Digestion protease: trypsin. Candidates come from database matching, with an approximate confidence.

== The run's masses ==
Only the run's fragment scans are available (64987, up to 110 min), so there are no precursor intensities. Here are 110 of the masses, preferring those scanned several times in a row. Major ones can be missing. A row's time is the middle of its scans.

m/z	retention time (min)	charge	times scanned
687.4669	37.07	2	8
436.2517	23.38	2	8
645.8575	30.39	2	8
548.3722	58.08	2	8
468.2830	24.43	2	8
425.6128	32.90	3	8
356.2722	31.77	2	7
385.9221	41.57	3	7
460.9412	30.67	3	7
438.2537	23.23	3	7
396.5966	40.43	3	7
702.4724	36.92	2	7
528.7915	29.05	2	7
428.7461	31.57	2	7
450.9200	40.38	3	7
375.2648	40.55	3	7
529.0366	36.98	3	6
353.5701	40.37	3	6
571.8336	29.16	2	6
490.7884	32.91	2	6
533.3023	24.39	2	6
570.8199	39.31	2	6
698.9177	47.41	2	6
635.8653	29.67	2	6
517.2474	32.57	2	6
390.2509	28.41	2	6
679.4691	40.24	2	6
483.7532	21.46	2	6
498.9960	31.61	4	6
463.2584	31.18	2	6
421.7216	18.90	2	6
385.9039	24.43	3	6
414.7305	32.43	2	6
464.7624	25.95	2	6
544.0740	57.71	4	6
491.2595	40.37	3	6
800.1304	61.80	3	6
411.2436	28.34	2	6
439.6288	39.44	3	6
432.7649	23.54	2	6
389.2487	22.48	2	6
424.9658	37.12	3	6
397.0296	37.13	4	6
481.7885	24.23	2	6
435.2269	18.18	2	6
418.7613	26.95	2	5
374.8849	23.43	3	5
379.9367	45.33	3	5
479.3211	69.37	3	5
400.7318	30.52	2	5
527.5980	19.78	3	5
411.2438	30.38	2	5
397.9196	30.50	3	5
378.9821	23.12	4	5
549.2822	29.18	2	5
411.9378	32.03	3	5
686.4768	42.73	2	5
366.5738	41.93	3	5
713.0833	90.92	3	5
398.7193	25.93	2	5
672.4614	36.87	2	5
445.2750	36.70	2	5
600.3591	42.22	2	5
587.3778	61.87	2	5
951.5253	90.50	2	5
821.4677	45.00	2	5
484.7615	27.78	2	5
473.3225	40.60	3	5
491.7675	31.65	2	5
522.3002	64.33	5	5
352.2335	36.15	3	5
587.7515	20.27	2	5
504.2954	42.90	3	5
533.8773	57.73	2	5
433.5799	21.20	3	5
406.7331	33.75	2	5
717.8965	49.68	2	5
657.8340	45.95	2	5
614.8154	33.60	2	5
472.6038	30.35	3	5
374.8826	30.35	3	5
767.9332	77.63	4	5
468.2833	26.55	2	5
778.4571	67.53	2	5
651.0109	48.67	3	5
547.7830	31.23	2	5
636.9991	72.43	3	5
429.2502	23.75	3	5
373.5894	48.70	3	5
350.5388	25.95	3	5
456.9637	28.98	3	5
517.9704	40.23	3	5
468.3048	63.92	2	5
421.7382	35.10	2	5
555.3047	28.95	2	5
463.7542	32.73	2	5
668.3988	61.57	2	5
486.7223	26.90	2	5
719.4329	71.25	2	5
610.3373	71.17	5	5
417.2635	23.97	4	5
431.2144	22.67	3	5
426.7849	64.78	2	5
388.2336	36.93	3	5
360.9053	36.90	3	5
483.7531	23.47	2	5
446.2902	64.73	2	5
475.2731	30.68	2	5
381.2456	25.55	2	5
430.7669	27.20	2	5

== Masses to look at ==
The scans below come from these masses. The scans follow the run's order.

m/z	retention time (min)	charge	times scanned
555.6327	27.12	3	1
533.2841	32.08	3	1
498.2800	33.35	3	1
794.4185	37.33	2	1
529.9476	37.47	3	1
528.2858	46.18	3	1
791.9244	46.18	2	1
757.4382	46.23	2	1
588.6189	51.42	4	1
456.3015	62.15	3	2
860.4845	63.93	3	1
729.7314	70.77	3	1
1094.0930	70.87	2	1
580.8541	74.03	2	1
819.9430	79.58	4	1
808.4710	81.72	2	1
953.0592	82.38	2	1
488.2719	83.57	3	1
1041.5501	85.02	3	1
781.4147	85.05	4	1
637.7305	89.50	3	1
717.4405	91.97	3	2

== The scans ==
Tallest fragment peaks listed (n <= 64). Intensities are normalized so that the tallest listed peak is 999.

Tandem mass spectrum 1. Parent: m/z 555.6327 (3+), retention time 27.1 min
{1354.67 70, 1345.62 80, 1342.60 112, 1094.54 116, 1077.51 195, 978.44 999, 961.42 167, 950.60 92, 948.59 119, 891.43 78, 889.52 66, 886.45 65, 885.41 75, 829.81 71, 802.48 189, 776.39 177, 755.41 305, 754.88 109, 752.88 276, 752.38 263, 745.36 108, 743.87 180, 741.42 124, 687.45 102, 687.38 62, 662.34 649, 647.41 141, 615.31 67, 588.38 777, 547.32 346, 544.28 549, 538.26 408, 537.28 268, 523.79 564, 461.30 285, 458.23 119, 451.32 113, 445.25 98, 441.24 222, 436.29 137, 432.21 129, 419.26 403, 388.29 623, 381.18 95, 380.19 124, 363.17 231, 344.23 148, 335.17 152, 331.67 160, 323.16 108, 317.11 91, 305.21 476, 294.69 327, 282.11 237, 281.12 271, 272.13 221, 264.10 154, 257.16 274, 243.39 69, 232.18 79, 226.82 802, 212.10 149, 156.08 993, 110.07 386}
Leading candidate: [TMTpro]-NQDNSDVK[TMTpro]H (99%)
What each peak is: [(110.07, "imm H"), (156.08, "y(1)"), (294.69, "y(2)++"), (305.21, "whole tag"), (317.11, "DNS internal"), (344.23, "y(3)++"), (419.26, "b(1)"), (445.25, "y(5)++"), (547.32, "b(2)"), (588.38, "y(2)"), (615.31, "y(8)-NH3++"), (647.41, "DVK[TMTpro] internal"), (662.34, "b(3)"), (687.45, "y(3)"), (755.41, "b(8)++"), (776.39, "b(4)"), (802.48, "y(4)"), (961.42, "b(6)-NH3"), (978.44, "b(6)"), (1077.51, "b(7)")]

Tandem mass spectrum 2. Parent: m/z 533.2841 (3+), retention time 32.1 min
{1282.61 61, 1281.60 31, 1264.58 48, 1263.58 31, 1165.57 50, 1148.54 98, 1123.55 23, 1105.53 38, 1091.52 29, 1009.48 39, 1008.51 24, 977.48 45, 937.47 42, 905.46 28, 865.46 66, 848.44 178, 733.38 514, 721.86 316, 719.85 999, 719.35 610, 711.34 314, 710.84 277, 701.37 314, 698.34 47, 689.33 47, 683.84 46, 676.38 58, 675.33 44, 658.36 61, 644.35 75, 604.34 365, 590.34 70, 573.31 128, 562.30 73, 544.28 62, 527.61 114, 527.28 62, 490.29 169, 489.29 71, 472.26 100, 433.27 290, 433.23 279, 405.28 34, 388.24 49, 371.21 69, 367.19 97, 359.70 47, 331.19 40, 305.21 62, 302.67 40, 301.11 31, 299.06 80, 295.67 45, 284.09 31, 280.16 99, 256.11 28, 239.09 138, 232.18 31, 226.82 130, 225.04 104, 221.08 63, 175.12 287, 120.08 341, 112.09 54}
Leading candidate: [TMTpro]-QGNEFGATTGRR (99%)
What each peak is: [(112.09, "imm R-NH3"), (120.08, "imm F"), (175.12, "y(1)"), (295.67, "y(5)++"), (301.11, "GNE internal"), (305.21, "whole tag"), (331.19, "y(6)++"), (359.70, "y(7)++"), (371.21, "y(3)-NH3"), (388.24, "y(3)"), (405.28, "a(1)"), (433.23, "y(8)++"), (433.27, "b(1)"), (472.26, "y(4)-NH3"), (489.29, "y(4)"), (490.29, "b(2)"), (527.28, "precursor-H2O+++"), (527.61, "precursor-NH3+++"), (573.31, "y(5)-NH3"), (590.34, "y(5)"), (604.34, "b(3)"), (644.35, "y(6)-NH3"), (701.37, "y(7)-NH3"), (733.38, "b(4)"), (848.44, "y(8)-NH3"), (865.46, "y(8)"), (937.47, "b(6)"), (977.48, "y(9)-NH3"), (1008.51, "b(7)"), (1148.54, "y(11)-NH3"), (1165.57, "y(11)")]

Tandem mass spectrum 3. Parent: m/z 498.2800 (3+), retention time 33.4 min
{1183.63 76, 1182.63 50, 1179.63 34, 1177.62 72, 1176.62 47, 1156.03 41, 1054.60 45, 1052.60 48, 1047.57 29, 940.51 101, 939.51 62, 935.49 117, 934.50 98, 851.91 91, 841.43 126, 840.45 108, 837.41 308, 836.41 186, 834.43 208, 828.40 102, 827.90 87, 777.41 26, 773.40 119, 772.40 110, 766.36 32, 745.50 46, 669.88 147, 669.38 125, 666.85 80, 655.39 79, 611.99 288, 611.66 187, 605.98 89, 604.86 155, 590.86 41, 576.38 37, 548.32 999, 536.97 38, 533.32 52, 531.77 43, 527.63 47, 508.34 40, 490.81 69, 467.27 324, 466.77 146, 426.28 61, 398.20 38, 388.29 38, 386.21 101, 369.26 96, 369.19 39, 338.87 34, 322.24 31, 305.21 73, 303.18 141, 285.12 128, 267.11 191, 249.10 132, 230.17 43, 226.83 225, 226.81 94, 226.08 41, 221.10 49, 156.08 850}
Leading candidate: [TMTpro]-K[TMTpro]NEDIEH (99%)
What each peak is: [(156.08, "y(1)"), (267.11, "y(2)-H2O"), (285.12, "y(2)"), (305.21, "whole tag"), (369.26, "b(1)++"), (398.20, "y(3)"), (426.28, "b(2)++"), (490.81, "b(3)++"), (548.32, "b(4)++"), (604.86, "b(5)++"), (669.38, "b(6)++"), (669.88, "b(6)++ isotope")]

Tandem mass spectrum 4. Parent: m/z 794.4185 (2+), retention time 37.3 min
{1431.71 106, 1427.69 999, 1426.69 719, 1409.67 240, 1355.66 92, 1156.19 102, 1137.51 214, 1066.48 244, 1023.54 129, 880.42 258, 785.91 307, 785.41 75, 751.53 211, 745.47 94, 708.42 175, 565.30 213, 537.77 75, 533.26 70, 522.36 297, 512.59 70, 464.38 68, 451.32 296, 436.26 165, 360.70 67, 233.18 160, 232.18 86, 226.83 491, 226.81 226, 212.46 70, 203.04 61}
Leading candidate: [TMTpro]-MESNNGEAK[TMTpro] (99%)
What each peak is: [(436.26, "b(1)"), (451.32, "y(1)"), (522.36, "y(2)"), (565.30, "b(2)"), (708.42, "y(4)"), (785.41, "precursor-H2O++"), (785.91, "precursor-NH3++"), (880.42, "b(5)"), (1023.54, "y(7)"), (1066.48, "b(7)"), (1137.51, "b(8)")]

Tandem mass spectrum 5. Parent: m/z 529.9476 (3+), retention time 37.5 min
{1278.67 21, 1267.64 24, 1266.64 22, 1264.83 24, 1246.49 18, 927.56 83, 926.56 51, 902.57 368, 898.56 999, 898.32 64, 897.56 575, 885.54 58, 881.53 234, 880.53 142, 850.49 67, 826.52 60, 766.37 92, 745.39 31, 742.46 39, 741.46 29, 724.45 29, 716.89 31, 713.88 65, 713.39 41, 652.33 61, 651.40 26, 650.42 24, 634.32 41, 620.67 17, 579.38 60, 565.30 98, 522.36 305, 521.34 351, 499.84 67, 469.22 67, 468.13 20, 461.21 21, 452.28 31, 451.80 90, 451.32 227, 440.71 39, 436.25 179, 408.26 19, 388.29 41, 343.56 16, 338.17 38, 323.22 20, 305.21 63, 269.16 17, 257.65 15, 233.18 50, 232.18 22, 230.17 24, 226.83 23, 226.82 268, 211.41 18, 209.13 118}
The same neutral mass as scan 4, in a different charge state and at about the same time. Shared peaks include that scan's b(1), b(2), y(1) and y(2).
Leading candidate: [TMTpro]-MESNNGEAK[TMTpro] (99%)
What each peak is: [(305.21, "whole tag"), (408.26, "a(1)"), (436.25, "b(1)"), (451.32, "y(1)"), (522.36, "y(2)"), (565.30, "b(2)"), (634.32, "b(3)-H2O"), (651.40, "y(3)"), (652.33, "b(3)"), (766.37, "b(4)")]

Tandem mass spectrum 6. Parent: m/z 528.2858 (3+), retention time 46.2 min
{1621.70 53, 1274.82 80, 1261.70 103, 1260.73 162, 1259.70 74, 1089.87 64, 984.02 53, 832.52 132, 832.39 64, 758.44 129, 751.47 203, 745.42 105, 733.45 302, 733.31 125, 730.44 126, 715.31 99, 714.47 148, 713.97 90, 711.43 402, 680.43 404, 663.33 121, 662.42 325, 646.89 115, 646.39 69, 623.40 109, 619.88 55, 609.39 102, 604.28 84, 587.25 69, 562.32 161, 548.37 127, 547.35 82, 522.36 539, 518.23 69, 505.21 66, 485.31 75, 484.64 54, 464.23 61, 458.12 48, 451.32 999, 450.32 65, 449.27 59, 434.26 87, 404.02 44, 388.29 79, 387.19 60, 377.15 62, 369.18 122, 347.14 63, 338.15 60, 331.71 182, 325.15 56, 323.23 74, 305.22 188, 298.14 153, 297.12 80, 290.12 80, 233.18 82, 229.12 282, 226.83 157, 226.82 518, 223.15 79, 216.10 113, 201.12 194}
Leading candidate: VESAMSQVAGTAK[TMTpro] (99%)
What each peak is: [(201.12, "a(2)"), (216.10, "SQ internal"), (229.12, "b(2)"), (290.12, "SAM internal"), (298.14, "b(3)-H2O"), (305.22, "whole tag"), (331.71, "y(4)-H2O++"), (347.14, "MSQ internal"), (369.18, "b(4)-H2O"), (377.15, "SAMS internal"), (387.19, "b(4)"), (451.32, "y(1)"), (518.23, "b(5)"), (522.36, "y(2)"), (587.25, "b(6)-H2O"), (623.40, "y(3)"), (662.42, "y(4)-H2O"), (680.43, "y(4)"), (715.31, "b(7)-H2O"), (733.31, "b(7)"), (733.45, "y(5)-H2O"), (751.47, "y(5)"), (832.39, "b(8)"), (832.52, "y(6)-H2O")]

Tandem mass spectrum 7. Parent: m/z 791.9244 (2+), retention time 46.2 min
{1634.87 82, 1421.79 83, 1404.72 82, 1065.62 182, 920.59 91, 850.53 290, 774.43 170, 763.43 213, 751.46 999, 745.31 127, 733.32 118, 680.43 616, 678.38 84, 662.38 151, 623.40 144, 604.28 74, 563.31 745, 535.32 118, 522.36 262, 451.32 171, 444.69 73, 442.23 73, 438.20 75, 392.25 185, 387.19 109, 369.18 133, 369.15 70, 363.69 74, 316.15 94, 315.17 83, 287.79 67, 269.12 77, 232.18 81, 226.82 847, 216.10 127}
Same neutral mass as scan 6, in a different charge state and at about the same time. Recurring here: that scan's b(4), b(7), y(1), y(2), y(3), y(4) and y(5).
Leading candidate: VESAMSQVAGTAK[TMTpro] (99%)
What each peak is: [(216.10, "SQ internal"), (315.17, "SQV internal"), (316.15, "b(3)"), (369.18, "b(4)-H2O"), (387.19, "b(4)"), (451.32, "y(1)"), (522.36, "y(2)"), (623.40, "y(3)"), (680.43, "y(4)"), (733.32, "b(7)"), (751.46, "y(5)"), (850.53, "y(6)"), (1065.62, "y(8)")]

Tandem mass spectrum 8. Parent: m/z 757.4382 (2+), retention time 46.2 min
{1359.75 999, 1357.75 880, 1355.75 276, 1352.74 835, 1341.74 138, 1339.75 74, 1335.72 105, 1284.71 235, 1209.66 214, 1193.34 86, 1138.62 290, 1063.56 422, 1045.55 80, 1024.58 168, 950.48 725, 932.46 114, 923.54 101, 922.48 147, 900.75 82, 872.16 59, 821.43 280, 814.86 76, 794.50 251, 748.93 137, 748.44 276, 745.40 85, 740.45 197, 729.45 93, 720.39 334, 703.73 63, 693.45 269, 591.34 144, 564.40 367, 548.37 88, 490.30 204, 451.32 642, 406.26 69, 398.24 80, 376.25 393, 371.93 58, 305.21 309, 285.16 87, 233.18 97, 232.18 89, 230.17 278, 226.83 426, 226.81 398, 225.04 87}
Leading candidate: [TMTpro]-ANTETELK[TMTpro] (99%)
What each peak is: [(305.21, "whole tag"), (376.25, "b(1)"), (451.32, "y(1)"), (490.30, "b(2)"), (564.40, "y(2)"), (591.34, "b(3)"), (693.45, "y(3)"), (720.39, "b(4)"), (748.44, "precursor-H2O++"), (748.93, "precursor-NH3++"), (794.50, "y(4)"), (821.43, "b(5)"), (922.48, "a(6)"), (923.54, "y(5)"), (932.46, "b(6)-H2O"), (950.48, "b(6)"), (1024.58, "y(6)"), (1045.55, "b(7)-H2O"), (1063.56, "b(7)"), (1138.62, "y(7)")]

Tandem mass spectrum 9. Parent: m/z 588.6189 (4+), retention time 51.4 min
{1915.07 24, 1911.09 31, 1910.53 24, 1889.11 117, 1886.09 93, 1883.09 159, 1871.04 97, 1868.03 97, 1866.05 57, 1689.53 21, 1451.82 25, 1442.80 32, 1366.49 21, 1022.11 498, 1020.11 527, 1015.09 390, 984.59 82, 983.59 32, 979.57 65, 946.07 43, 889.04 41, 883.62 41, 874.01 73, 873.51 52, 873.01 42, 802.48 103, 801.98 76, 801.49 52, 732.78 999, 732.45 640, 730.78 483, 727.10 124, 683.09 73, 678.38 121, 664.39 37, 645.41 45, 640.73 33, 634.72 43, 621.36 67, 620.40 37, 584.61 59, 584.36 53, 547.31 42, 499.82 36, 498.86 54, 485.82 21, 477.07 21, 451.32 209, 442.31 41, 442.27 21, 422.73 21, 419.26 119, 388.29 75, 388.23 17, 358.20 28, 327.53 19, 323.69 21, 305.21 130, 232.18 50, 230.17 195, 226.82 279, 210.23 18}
Leading candidate: [TMTpro]-NFK[TMTpro]NENLK[TMTpro]K[TMTpro] (90%)
What each peak is: [(305.21, "whole tag"), (419.26, "b(1)"), (442.31, "y(2)++"), (451.32, "y(1)"), (498.86, "y(3)++"), (499.82, "b(3)++"), (584.36, "precursor-NH3++++"), (584.61, "precursor-NH3++++ isotope"), (620.40, "y(5)++"), (621.36, "b(5)++"), (678.38, "b(6)++"), (883.62, "y(2)"), (1451.82, "b(7)-NH3")]

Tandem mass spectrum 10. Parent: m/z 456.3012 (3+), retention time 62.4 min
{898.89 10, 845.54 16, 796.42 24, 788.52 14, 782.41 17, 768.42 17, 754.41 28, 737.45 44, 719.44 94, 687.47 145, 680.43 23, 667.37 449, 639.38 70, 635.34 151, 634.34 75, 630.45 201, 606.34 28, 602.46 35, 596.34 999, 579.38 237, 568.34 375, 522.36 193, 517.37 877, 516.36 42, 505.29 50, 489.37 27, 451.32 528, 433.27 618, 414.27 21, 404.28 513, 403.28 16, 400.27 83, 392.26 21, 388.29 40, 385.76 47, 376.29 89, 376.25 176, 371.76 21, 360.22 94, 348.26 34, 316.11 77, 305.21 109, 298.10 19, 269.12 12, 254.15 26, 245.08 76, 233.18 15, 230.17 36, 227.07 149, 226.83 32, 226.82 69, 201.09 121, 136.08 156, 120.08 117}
Leading candidate: [TMTpro]-VLIGTGAK[TMTpro] (99%)
What each peak is: [(305.21, "whole tag"), (360.22, "y(5)-H2O++"), (376.29, "a(1)"), (404.28, "b(1)"), (451.32, "y(1)"), (489.37, "a(2)"), (517.37, "b(2)"), (522.36, "y(2)"), (579.38, "y(3)"), (602.46, "a(3)"), (630.45, "b(3)"), (680.43, "y(4)"), (687.47, "b(4)"), (719.44, "y(5)-H2O"), (737.45, "y(5)"), (788.52, "b(5)"), (845.54, "b(6)")]

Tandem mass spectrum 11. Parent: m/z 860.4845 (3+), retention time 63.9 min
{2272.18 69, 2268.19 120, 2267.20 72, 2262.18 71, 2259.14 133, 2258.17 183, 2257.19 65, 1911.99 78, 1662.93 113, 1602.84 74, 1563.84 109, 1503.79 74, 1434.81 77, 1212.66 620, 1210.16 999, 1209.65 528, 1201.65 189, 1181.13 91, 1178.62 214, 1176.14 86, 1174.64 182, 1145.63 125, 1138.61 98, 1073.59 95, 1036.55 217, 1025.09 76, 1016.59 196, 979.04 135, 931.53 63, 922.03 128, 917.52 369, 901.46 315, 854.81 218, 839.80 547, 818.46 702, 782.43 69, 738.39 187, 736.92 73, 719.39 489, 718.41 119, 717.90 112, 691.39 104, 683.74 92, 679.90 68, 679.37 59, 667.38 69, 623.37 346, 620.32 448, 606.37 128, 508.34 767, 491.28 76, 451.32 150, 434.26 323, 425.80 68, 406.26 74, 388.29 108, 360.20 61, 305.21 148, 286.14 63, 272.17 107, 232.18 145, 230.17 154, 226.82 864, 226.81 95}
Leading candidate: [TMTpro]-EGEVVVVETK[TMTpro]YDDGK[TMTpro] (99%)
What each peak is: [(305.21, "whole tag"), (406.26, "a(1)"), (434.26, "b(1)"), (451.32, "y(1)"), (491.28, "b(2)"), (508.34, "y(2)"), (620.32, "b(3)"), (623.37, "y(3)"), (667.38, "y(6)++"), (691.39, "a(4)"), (717.90, "y(7)++"), (718.41, "y(7)++ isotope"), (719.39, "b(4)"), (738.39, "y(4)"), (782.43, "y(8)++"), (818.46, "b(5)"), (854.81, "precursor-NH3+++"), (901.46, "y(5)"), (917.52, "b(6)"), (922.03, "y(11)-H2O++"), (979.04, "b(12)++"), (1016.59, "b(7)"), (1036.55, "b(13)++"), (1073.59, "y(14)++"), (1145.63, "b(8)"), (1434.81, "y(7)"), (1563.84, "y(8)"), (1662.93, "y(9)")]

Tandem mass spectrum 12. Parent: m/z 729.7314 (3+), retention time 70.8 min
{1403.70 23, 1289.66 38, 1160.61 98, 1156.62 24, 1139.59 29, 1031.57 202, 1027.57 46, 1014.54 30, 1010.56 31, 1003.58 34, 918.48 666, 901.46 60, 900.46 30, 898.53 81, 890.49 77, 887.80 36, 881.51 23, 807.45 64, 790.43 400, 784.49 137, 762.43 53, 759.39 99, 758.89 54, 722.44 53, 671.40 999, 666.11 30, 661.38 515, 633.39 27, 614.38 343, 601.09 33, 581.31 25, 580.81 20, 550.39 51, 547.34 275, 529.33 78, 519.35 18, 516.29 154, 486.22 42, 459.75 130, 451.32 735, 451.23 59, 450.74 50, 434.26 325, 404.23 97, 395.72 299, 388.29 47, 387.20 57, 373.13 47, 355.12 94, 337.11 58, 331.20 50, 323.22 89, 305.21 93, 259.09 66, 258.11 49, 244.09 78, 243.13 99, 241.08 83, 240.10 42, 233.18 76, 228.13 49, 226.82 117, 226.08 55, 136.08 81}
Leading candidate: [TMTpro]-ELNEQLEENLGYK[TMTpro] (99%)
What each peak is: [(136.08, "imm Y"), (226.08, "NE-H2O internal"), (228.13, "LN internal"), (240.10, "EQ-H2O internal"), (241.08, "EE-H2O internal"), (243.13, "LE internal"), (244.09, "NE internal"), (258.11, "EQ internal"), (259.09, "EE internal"), (305.21, "whole tag"), (355.12, "EEN-H2O internal"), (373.13, "EEN internal"), (434.26, "b(1)"), (451.32, "y(1)"), (486.22, "LEEN internal"), (519.35, "a(2)"), (529.33, "b(2)-H2O"), (547.34, "b(2)"), (614.38, "y(2)"), (633.39, "a(3)"), (661.38, "b(3)"), (671.40, "y(3)"), (762.43, "a(4)"), (784.49, "y(4)"), (790.43, "b(4)"), (881.51, "y(5)-NH3"), (890.49, "a(5)"), (898.53, "y(5)"), (901.46, "b(5)-NH3"), (918.48, "b(5)"), (1003.58, "a(6)"), (1014.54, "b(6)-NH3"), (1027.57, "y(6)"), (1031.57, "b(6)"), (1139.59, "y(7)-NH3"), (1156.62, "y(7)"), (1160.61, "b(7)"), (1289.66, "b(8)"), (1403.70, "b(9)")]

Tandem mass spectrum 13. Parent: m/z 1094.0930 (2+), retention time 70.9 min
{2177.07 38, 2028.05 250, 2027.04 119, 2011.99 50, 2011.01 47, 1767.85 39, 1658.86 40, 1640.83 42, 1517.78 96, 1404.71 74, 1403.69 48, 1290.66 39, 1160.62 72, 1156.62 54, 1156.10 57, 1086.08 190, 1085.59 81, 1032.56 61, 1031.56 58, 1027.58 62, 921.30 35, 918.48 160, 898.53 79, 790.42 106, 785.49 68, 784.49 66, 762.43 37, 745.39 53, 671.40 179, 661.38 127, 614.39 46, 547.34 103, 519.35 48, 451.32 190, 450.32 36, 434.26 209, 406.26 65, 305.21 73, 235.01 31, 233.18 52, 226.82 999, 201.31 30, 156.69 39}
Same neutral mass as scan 12, in a different charge state and at about the same time. Recurring here: that scan's b(9), y(1), y(2), y(3), y(4), y(5), y(6) and y(7).
Leading candidate: [TMTpro]-ELNEQLEENLGYK[TMTpro] (99%)
What each peak is: [(305.21, "whole tag"), (406.26, "a(1)"), (434.26, "b(1)"), (451.32, "y(1)"), (519.35, "a(2)"), (547.34, "b(2)"), (614.39, "y(2)"), (661.38, "b(3)"), (671.40, "y(3)"), (762.43, "a(4)"), (784.49, "y(4)"), (790.42, "b(4)"), (898.53, "y(5)"), (918.48, "b(5)"), (1027.58, "y(6)"), (1031.56, "b(6)"), (1032.56, "b(6) isotope"), (1085.59, "precursor-NH3++"), (1156.62, "y(7)"), (1160.62, "b(7)"), (1403.69, "b(9)"), (1640.83, "y(11)")]

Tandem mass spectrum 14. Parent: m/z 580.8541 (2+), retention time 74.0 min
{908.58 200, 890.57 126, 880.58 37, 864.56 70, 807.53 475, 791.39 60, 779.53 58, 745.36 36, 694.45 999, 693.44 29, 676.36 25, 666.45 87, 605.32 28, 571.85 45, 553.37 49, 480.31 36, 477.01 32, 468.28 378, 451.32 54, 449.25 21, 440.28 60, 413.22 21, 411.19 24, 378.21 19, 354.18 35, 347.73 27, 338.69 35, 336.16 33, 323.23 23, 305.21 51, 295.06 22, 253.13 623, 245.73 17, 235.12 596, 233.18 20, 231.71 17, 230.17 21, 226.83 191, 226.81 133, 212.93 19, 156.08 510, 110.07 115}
Leading candidate: [TMTpro]-YLLLTPH (98%)
What each peak is: [(110.07, "imm H"), (156.08, "y(1)"), (235.12, "y(2)-H2O"), (253.13, "y(2)"), (305.21, "whole tag"), (336.16, "y(3)-H2O"), (354.18, "y(3)"), (440.28, "a(1)"), (449.25, "y(4)-H2O"), (468.28, "b(1)"), (553.37, "a(2)"), (571.85, "precursor-H2O++"), (666.45, "a(3)"), (694.45, "b(3)"), (779.53, "a(4)"), (807.53, "b(4)"), (880.58, "a(5)"), (890.57, "b(5)-H2O"), (908.58, "b(5)")]

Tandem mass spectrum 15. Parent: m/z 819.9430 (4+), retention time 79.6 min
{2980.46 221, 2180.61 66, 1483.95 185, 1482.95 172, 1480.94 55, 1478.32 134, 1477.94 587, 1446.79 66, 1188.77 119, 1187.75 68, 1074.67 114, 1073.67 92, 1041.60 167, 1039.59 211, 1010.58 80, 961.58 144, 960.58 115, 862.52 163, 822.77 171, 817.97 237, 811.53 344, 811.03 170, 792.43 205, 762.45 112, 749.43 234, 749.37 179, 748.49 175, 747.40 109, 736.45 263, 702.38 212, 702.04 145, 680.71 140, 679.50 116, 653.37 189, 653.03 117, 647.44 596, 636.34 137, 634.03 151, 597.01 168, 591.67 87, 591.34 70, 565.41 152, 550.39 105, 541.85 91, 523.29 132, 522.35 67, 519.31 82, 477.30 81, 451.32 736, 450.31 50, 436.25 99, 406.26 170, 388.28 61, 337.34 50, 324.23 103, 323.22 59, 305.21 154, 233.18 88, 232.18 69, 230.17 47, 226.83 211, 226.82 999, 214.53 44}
Leading candidate: [TMTpro]-TPFK[TMTpro]LEFYHQGM[Oxidation]YFDTPVK[TMTpro] (99%)
What each peak is: [(305.21, "whole tag"), (324.23, "y(3)++"), (406.26, "b(1)"), (451.32, "y(1)"), (541.85, "b(4)++"), (550.39, "y(2)"), (591.34, "b(9)+++"), (591.67, "b(9)+++ isotope"), (634.03, "b(10)+++"), (647.44, "y(3)"), (653.03, "b(11)+++"), (653.37, "b(11)+++ isotope"), (702.04, "b(12)+++"), (702.38, "b(12)+++ isotope"), (736.45, "b(7)++"), (748.49, "y(4)"), (817.97, "b(8)++"), (1010.58, "y(6)")]

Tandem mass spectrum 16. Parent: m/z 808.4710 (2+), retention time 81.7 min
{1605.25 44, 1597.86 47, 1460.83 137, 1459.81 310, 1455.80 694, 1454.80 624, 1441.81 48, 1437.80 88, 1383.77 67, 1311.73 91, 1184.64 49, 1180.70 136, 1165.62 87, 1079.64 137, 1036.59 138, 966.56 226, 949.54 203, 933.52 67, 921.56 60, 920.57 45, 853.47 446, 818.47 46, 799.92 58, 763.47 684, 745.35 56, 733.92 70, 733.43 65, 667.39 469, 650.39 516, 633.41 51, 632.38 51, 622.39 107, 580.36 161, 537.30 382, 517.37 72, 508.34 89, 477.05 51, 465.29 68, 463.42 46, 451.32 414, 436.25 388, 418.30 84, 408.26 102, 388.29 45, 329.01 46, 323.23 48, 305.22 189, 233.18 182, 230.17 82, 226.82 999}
Leading candidate: [TMTpro]-MTILWSEK[TMTpro] (99%)
What each peak is: [(305.22, "whole tag"), (408.26, "a(1)"), (436.25, "b(1)"), (451.32, "y(1)"), (537.30, "b(2)"), (580.36, "y(2)"), (622.39, "a(3)"), (650.39, "b(3)"), (667.39, "y(3)"), (763.47, "b(4)"), (853.47, "y(4)"), (949.54, "b(5)"), (966.56, "y(5)"), (1036.59, "b(6)"), (1079.64, "y(6)"), (1165.62, "b(7)"), (1180.70, "y(7)")]

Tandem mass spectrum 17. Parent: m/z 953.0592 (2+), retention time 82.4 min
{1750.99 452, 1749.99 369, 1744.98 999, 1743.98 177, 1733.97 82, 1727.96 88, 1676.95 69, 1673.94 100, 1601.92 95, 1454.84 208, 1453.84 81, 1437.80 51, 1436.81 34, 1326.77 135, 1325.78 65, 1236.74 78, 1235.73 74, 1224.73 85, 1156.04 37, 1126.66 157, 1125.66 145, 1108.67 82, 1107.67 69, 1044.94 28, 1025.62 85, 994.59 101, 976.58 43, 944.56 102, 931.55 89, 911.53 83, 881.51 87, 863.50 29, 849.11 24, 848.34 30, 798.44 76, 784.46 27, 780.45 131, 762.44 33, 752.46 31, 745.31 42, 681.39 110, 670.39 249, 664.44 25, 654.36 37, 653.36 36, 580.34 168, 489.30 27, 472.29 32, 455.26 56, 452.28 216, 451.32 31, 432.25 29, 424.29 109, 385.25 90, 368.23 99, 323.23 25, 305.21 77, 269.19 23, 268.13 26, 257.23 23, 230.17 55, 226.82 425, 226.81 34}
Leading candidate: [TMTpro]-FQTVTLLQPTSPLR (99%)
What each peak is: [(305.21, "whole tag"), (368.23, "y(3)-NH3"), (385.25, "y(3)"), (424.29, "a(1)"), (452.28, "b(1)"), (455.26, "y(4)-NH3"), (472.29, "y(4)"), (580.34, "b(2)"), (653.36, "y(6)-NH3"), (670.39, "y(6)"), (681.39, "b(3)"), (752.46, "a(4)"), (762.44, "b(4)-H2O"), (780.45, "b(4)"), (798.44, "y(7)"), (863.50, "b(5)-H2O"), (881.51, "b(5)"), (911.53, "y(8)"), (976.58, "b(6)-H2O"), (994.59, "b(6)"), (1107.67, "b(7)"), (1108.67, "b(7) isotope"), (1125.66, "y(10)"), (1126.66, "y(10) isotope"), (1224.73, "y(11)"), (1235.73, "b(8)"), (1236.74, "b(8) isotope"), (1325.78, "y(12)"), (1436.81, "y(13)-NH3"), (1453.84, "y(13)")]

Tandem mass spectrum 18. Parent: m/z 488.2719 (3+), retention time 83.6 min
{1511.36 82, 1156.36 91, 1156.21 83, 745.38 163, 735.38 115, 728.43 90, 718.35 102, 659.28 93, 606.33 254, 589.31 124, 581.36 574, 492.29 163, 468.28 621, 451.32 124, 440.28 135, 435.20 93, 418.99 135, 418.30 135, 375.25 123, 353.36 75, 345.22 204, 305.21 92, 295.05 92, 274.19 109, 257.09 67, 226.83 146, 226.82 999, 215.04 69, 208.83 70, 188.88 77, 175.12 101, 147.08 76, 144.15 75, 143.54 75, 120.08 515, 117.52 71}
Leading candidate: [TMTpro]-YLFENFAVR (99%)
What each peak is: [(120.08, "imm F"), (175.12, "y(1)"), (274.19, "y(2)"), (305.21, "whole tag"), (345.22, "y(3)"), (440.28, "a(1)"), (468.28, "b(1)"), (492.29, "y(4)"), (581.36, "b(2)"), (589.31, "y(5)-NH3"), (606.33, "y(5)"), (718.35, "y(6)-NH3"), (728.43, "b(3)"), (735.38, "y(6)")]

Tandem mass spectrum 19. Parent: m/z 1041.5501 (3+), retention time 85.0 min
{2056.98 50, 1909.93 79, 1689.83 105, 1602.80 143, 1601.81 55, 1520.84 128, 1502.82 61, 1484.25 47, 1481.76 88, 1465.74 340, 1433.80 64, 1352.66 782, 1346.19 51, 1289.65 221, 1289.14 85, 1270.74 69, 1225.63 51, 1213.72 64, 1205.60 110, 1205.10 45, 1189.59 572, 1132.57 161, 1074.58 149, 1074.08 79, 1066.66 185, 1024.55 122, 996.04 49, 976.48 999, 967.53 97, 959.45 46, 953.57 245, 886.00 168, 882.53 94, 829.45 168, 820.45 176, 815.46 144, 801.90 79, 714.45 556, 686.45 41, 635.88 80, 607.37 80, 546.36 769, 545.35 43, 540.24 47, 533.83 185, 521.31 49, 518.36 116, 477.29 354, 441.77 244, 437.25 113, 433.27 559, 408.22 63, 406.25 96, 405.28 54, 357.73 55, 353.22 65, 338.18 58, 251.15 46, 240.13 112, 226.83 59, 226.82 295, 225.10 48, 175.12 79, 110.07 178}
Leading candidate: [TMTpro]-QIPAPAALFGYSHLYGGVPGGQAEYVR (99%)
What each peak is: [(110.07, "imm H"), (175.12, "y(1)"), (225.10, "SH internal"), (240.13, "APA internal"), (251.15, "HL internal"), (338.18, "SHL internal"), (353.22, "PAAL internal"), (405.28, "a(1)"), (408.22, "PAPAA internal"), (433.27, "b(1)"), (437.25, "y(3)"), (518.36, "a(2)"), (521.31, "PAPAAL internal"), (540.24, "PGGQAE internal"), (546.36, "b(2)"), (686.45, "a(4)"), (714.45, "b(4)"), (801.90, "y(15)++"), (820.45, "b(13)-H2O++"), (829.45, "b(13)++"), (882.53, "b(6)"), (886.00, "b(14)++"), (953.57, "b(7)"), (959.45, "y(9)-NH3"), (967.53, "b(15)++"), (976.48, "y(9)"), (996.04, "b(16)++"), (1024.55, "b(17)++"), (1066.66, "b(8)"), (1074.08, "b(18)++"), (1074.58, "b(18)++ isotope"), (1132.57, "y(11)"), (1189.59, "y(12)"), (1205.10, "y(23)++"), (1205.60, "y(23)++ isotope"), (1213.72, "b(9)"), (1270.74, "b(10)"), (1289.14, "y(25)++"), (1289.65, "y(25)++ isotope"), (1352.66, "y(13)"), (1433.80, "b(11)"), (1465.74, "y(14)"), (1502.82, "b(12)-H2O"), (1520.84, "b(12)"), (1602.80, "y(15)"), (1689.83, "y(16)"), (2056.98, "y(19)")]

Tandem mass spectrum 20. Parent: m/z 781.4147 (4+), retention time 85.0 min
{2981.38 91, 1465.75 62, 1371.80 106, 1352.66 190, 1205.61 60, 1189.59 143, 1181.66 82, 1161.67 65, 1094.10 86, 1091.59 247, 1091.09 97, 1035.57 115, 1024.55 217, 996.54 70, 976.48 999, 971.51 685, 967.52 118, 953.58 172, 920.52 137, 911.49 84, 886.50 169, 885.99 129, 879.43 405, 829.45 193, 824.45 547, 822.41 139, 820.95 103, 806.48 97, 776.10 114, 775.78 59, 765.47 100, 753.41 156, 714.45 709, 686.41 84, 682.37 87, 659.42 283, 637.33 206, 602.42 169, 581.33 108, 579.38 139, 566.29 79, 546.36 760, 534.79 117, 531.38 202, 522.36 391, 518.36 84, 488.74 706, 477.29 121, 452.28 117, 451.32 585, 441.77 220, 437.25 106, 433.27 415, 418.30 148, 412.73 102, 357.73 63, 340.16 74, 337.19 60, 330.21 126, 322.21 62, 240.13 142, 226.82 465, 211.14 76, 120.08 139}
The same neutral mass as scan 19, at another charge and at about the same time. Shared peaks include that scan's b(14)++, b(15)++, b(17)++, y(3), y(9), y(12), y(13) and y(14).
Leading candidate: [TMTpro]-QIPAPAALFGYSHLYGGVPGGQAEYVR (99%)
What each peak is: [(120.08, "imm F"), (211.14, "IP internal"), (240.13, "APA internal"), (337.19, "PAPA internal"), (340.16, "PGGQ internal"), (433.27, "b(1)"), (437.25, "y(3)"), (488.74, "y(9)++"), (518.36, "a(2)"), (546.36, "b(2)"), (566.29, "y(4)"), (637.33, "y(5)"), (714.45, "b(4)"), (822.41, "y(7)"), (829.45, "b(13)++"), (879.43, "y(8)"), (885.99, "b(14)++"), (886.50, "b(14)++ isotope"), (953.58, "b(7)"), (967.52, "b(15)++"), (976.48, "y(9)"), (1024.55, "b(17)++"), (1189.59, "y(12)"), (1352.66, "y(13)"), (1465.75, "y(14)")]
Probable second peptide in the scan: [TMTpro]-FETAAFPIIQNFHAK[TMTpro], 3+, precursor 781.44. Ions: y(1) 451.32, y(2) 522.36, y(3) 659.42, b(3) 682.37, b(4) 753.41, y(4) 806.48, b(5) 824.45, y(5) 920.52, b(6) 971.51, y(7) 1161.67, b(8) 1181.66, y(9) 1371.80

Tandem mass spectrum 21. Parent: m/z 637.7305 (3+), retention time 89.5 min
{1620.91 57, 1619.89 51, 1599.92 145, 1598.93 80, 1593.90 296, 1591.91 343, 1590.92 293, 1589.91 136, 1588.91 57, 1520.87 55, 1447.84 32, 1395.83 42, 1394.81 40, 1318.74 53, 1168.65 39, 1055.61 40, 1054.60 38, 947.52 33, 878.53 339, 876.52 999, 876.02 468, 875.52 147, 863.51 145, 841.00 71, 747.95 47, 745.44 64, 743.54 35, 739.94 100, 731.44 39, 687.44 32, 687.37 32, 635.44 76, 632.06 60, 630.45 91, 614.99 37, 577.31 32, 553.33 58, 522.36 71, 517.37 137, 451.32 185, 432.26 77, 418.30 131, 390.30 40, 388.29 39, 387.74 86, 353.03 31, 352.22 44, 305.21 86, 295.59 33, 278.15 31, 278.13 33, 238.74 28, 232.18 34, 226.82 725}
Leading candidate: [TMTpro]-LVLINPELLEK[TMTpro] with a sodium ion in place of a proton (+21.982 Da) (unlocalised) (40%); alternatively anything else (60%)
What each peak is: [(305.21, "whole tag"), (390.30, "a(1)"), (418.30, "b(1)"), (451.32, "y(1)"), (517.37, "b(2)"), (630.45, "b(3)"), (632.06, "precursor-NH3+++"), (743.54, "b(4)"), (1054.60, "y(6)"), (1168.65, "y(7)"), (1394.81, "y(9)"), (1395.83, "y(9) isotope")]

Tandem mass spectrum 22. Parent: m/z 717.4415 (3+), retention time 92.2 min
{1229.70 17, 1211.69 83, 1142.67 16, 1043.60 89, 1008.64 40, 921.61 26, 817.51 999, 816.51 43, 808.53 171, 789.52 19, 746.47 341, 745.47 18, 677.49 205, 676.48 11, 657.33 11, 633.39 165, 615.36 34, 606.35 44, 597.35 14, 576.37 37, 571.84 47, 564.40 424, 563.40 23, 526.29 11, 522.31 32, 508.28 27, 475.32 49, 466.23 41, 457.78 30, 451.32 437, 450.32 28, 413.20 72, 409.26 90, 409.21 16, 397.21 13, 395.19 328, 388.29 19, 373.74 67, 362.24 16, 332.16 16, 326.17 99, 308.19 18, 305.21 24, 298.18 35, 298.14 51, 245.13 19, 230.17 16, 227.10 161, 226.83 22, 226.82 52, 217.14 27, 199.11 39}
Leading candidate: [TMTpro]-GITGIAPEVSLMILK[TMTpro] (99%)
What each peak is: [(199.11, "PE-CO internal"), (217.14, "LM-CO internal"), (227.10, "PE internal"), (245.13, "LM internal"), (298.14, "APE internal"), (305.21, "whole tag"), (326.17, "PEV internal"), (332.16, "SLM internal"), (362.24, "b(1)"), (397.21, "APEV internal"), (413.20, "PEVS internal"), (451.32, "y(1)"), (475.32, "b(2)"), (526.29, "PEVSL internal"), (564.40, "y(2)"), (576.37, "b(3)"), (633.39, "b(4)"), (657.33, "PEVSLM internal"), (677.49, "y(3)"), (746.47, "b(5)"), (789.52, "a(6)"), (808.53, "y(4)"), (817.51, "b(6)"), (921.61, "y(5)"), (1008.64, "y(6)"), (1043.60, "b(8)"), (1142.67, "b(9)"), (1211.69, "b(10)-H2O"), (1229.70, "b(10)")]

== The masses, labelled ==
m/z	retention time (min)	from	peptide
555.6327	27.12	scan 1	[TMTpro]-NQDNSDVK[TMTpro]H
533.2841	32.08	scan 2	[TMTpro]-QGNEFGATTGRR
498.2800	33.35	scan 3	[TMTpro]-K[TMTpro]NEDIEH
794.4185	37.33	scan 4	[TMTpro]-MESNNGEAK[TMTpro]
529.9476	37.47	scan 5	[TMTpro]-MESNNGEAK[TMTpro]
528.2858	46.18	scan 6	VESAMSQVAGTAK[TMTpro]
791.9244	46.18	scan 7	VESAMSQVAGTAK[TMTpro]
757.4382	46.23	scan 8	[TMTpro]-ANTETELK[TMTpro]
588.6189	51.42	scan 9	[TMTpro]-NFK[TMTpro]NENLK[TMTpro]K[TMTpro]
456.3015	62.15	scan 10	[TMTpro]-VLIGTGAK[TMTpro]
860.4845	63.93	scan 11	[TMTpro]-EGEVVVVETK[TMTpro]YDDGK[TMTpro]
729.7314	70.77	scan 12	[TMTpro]-ELNEQLEENLGYK[TMTpro]
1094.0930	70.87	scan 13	[TMTpro]-ELNEQLEENLGYK[TMTpro]
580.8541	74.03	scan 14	[TMTpro]-YLLLTPH
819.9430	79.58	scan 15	[TMTpro]-TPFK[TMTpro]LEFYHQGM[Oxidation]YFDTPVK[TMTpro]
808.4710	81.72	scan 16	[TMTpro]-MTILWSEK[TMTpro]
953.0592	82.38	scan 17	[TMTpro]-FQTVTLLQPTSPLR
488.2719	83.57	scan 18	[TMTpro]-YLFENFAVR
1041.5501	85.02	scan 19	[TMTpro]-QIPAPAALFGYSHLYGGVPGGQAEYVR
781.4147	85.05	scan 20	[TMTpro]-QIPAPAALFGYSHLYGGVPGGQAEYVR
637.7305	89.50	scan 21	[TMTpro]-LVLINPELLEK[TMTpro] + a sodium ion in place of a proton (+21.982 Da) (site open) (only a guess)
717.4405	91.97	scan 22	[TMTpro]-GITGIAPEVSLMILK[TMTpro]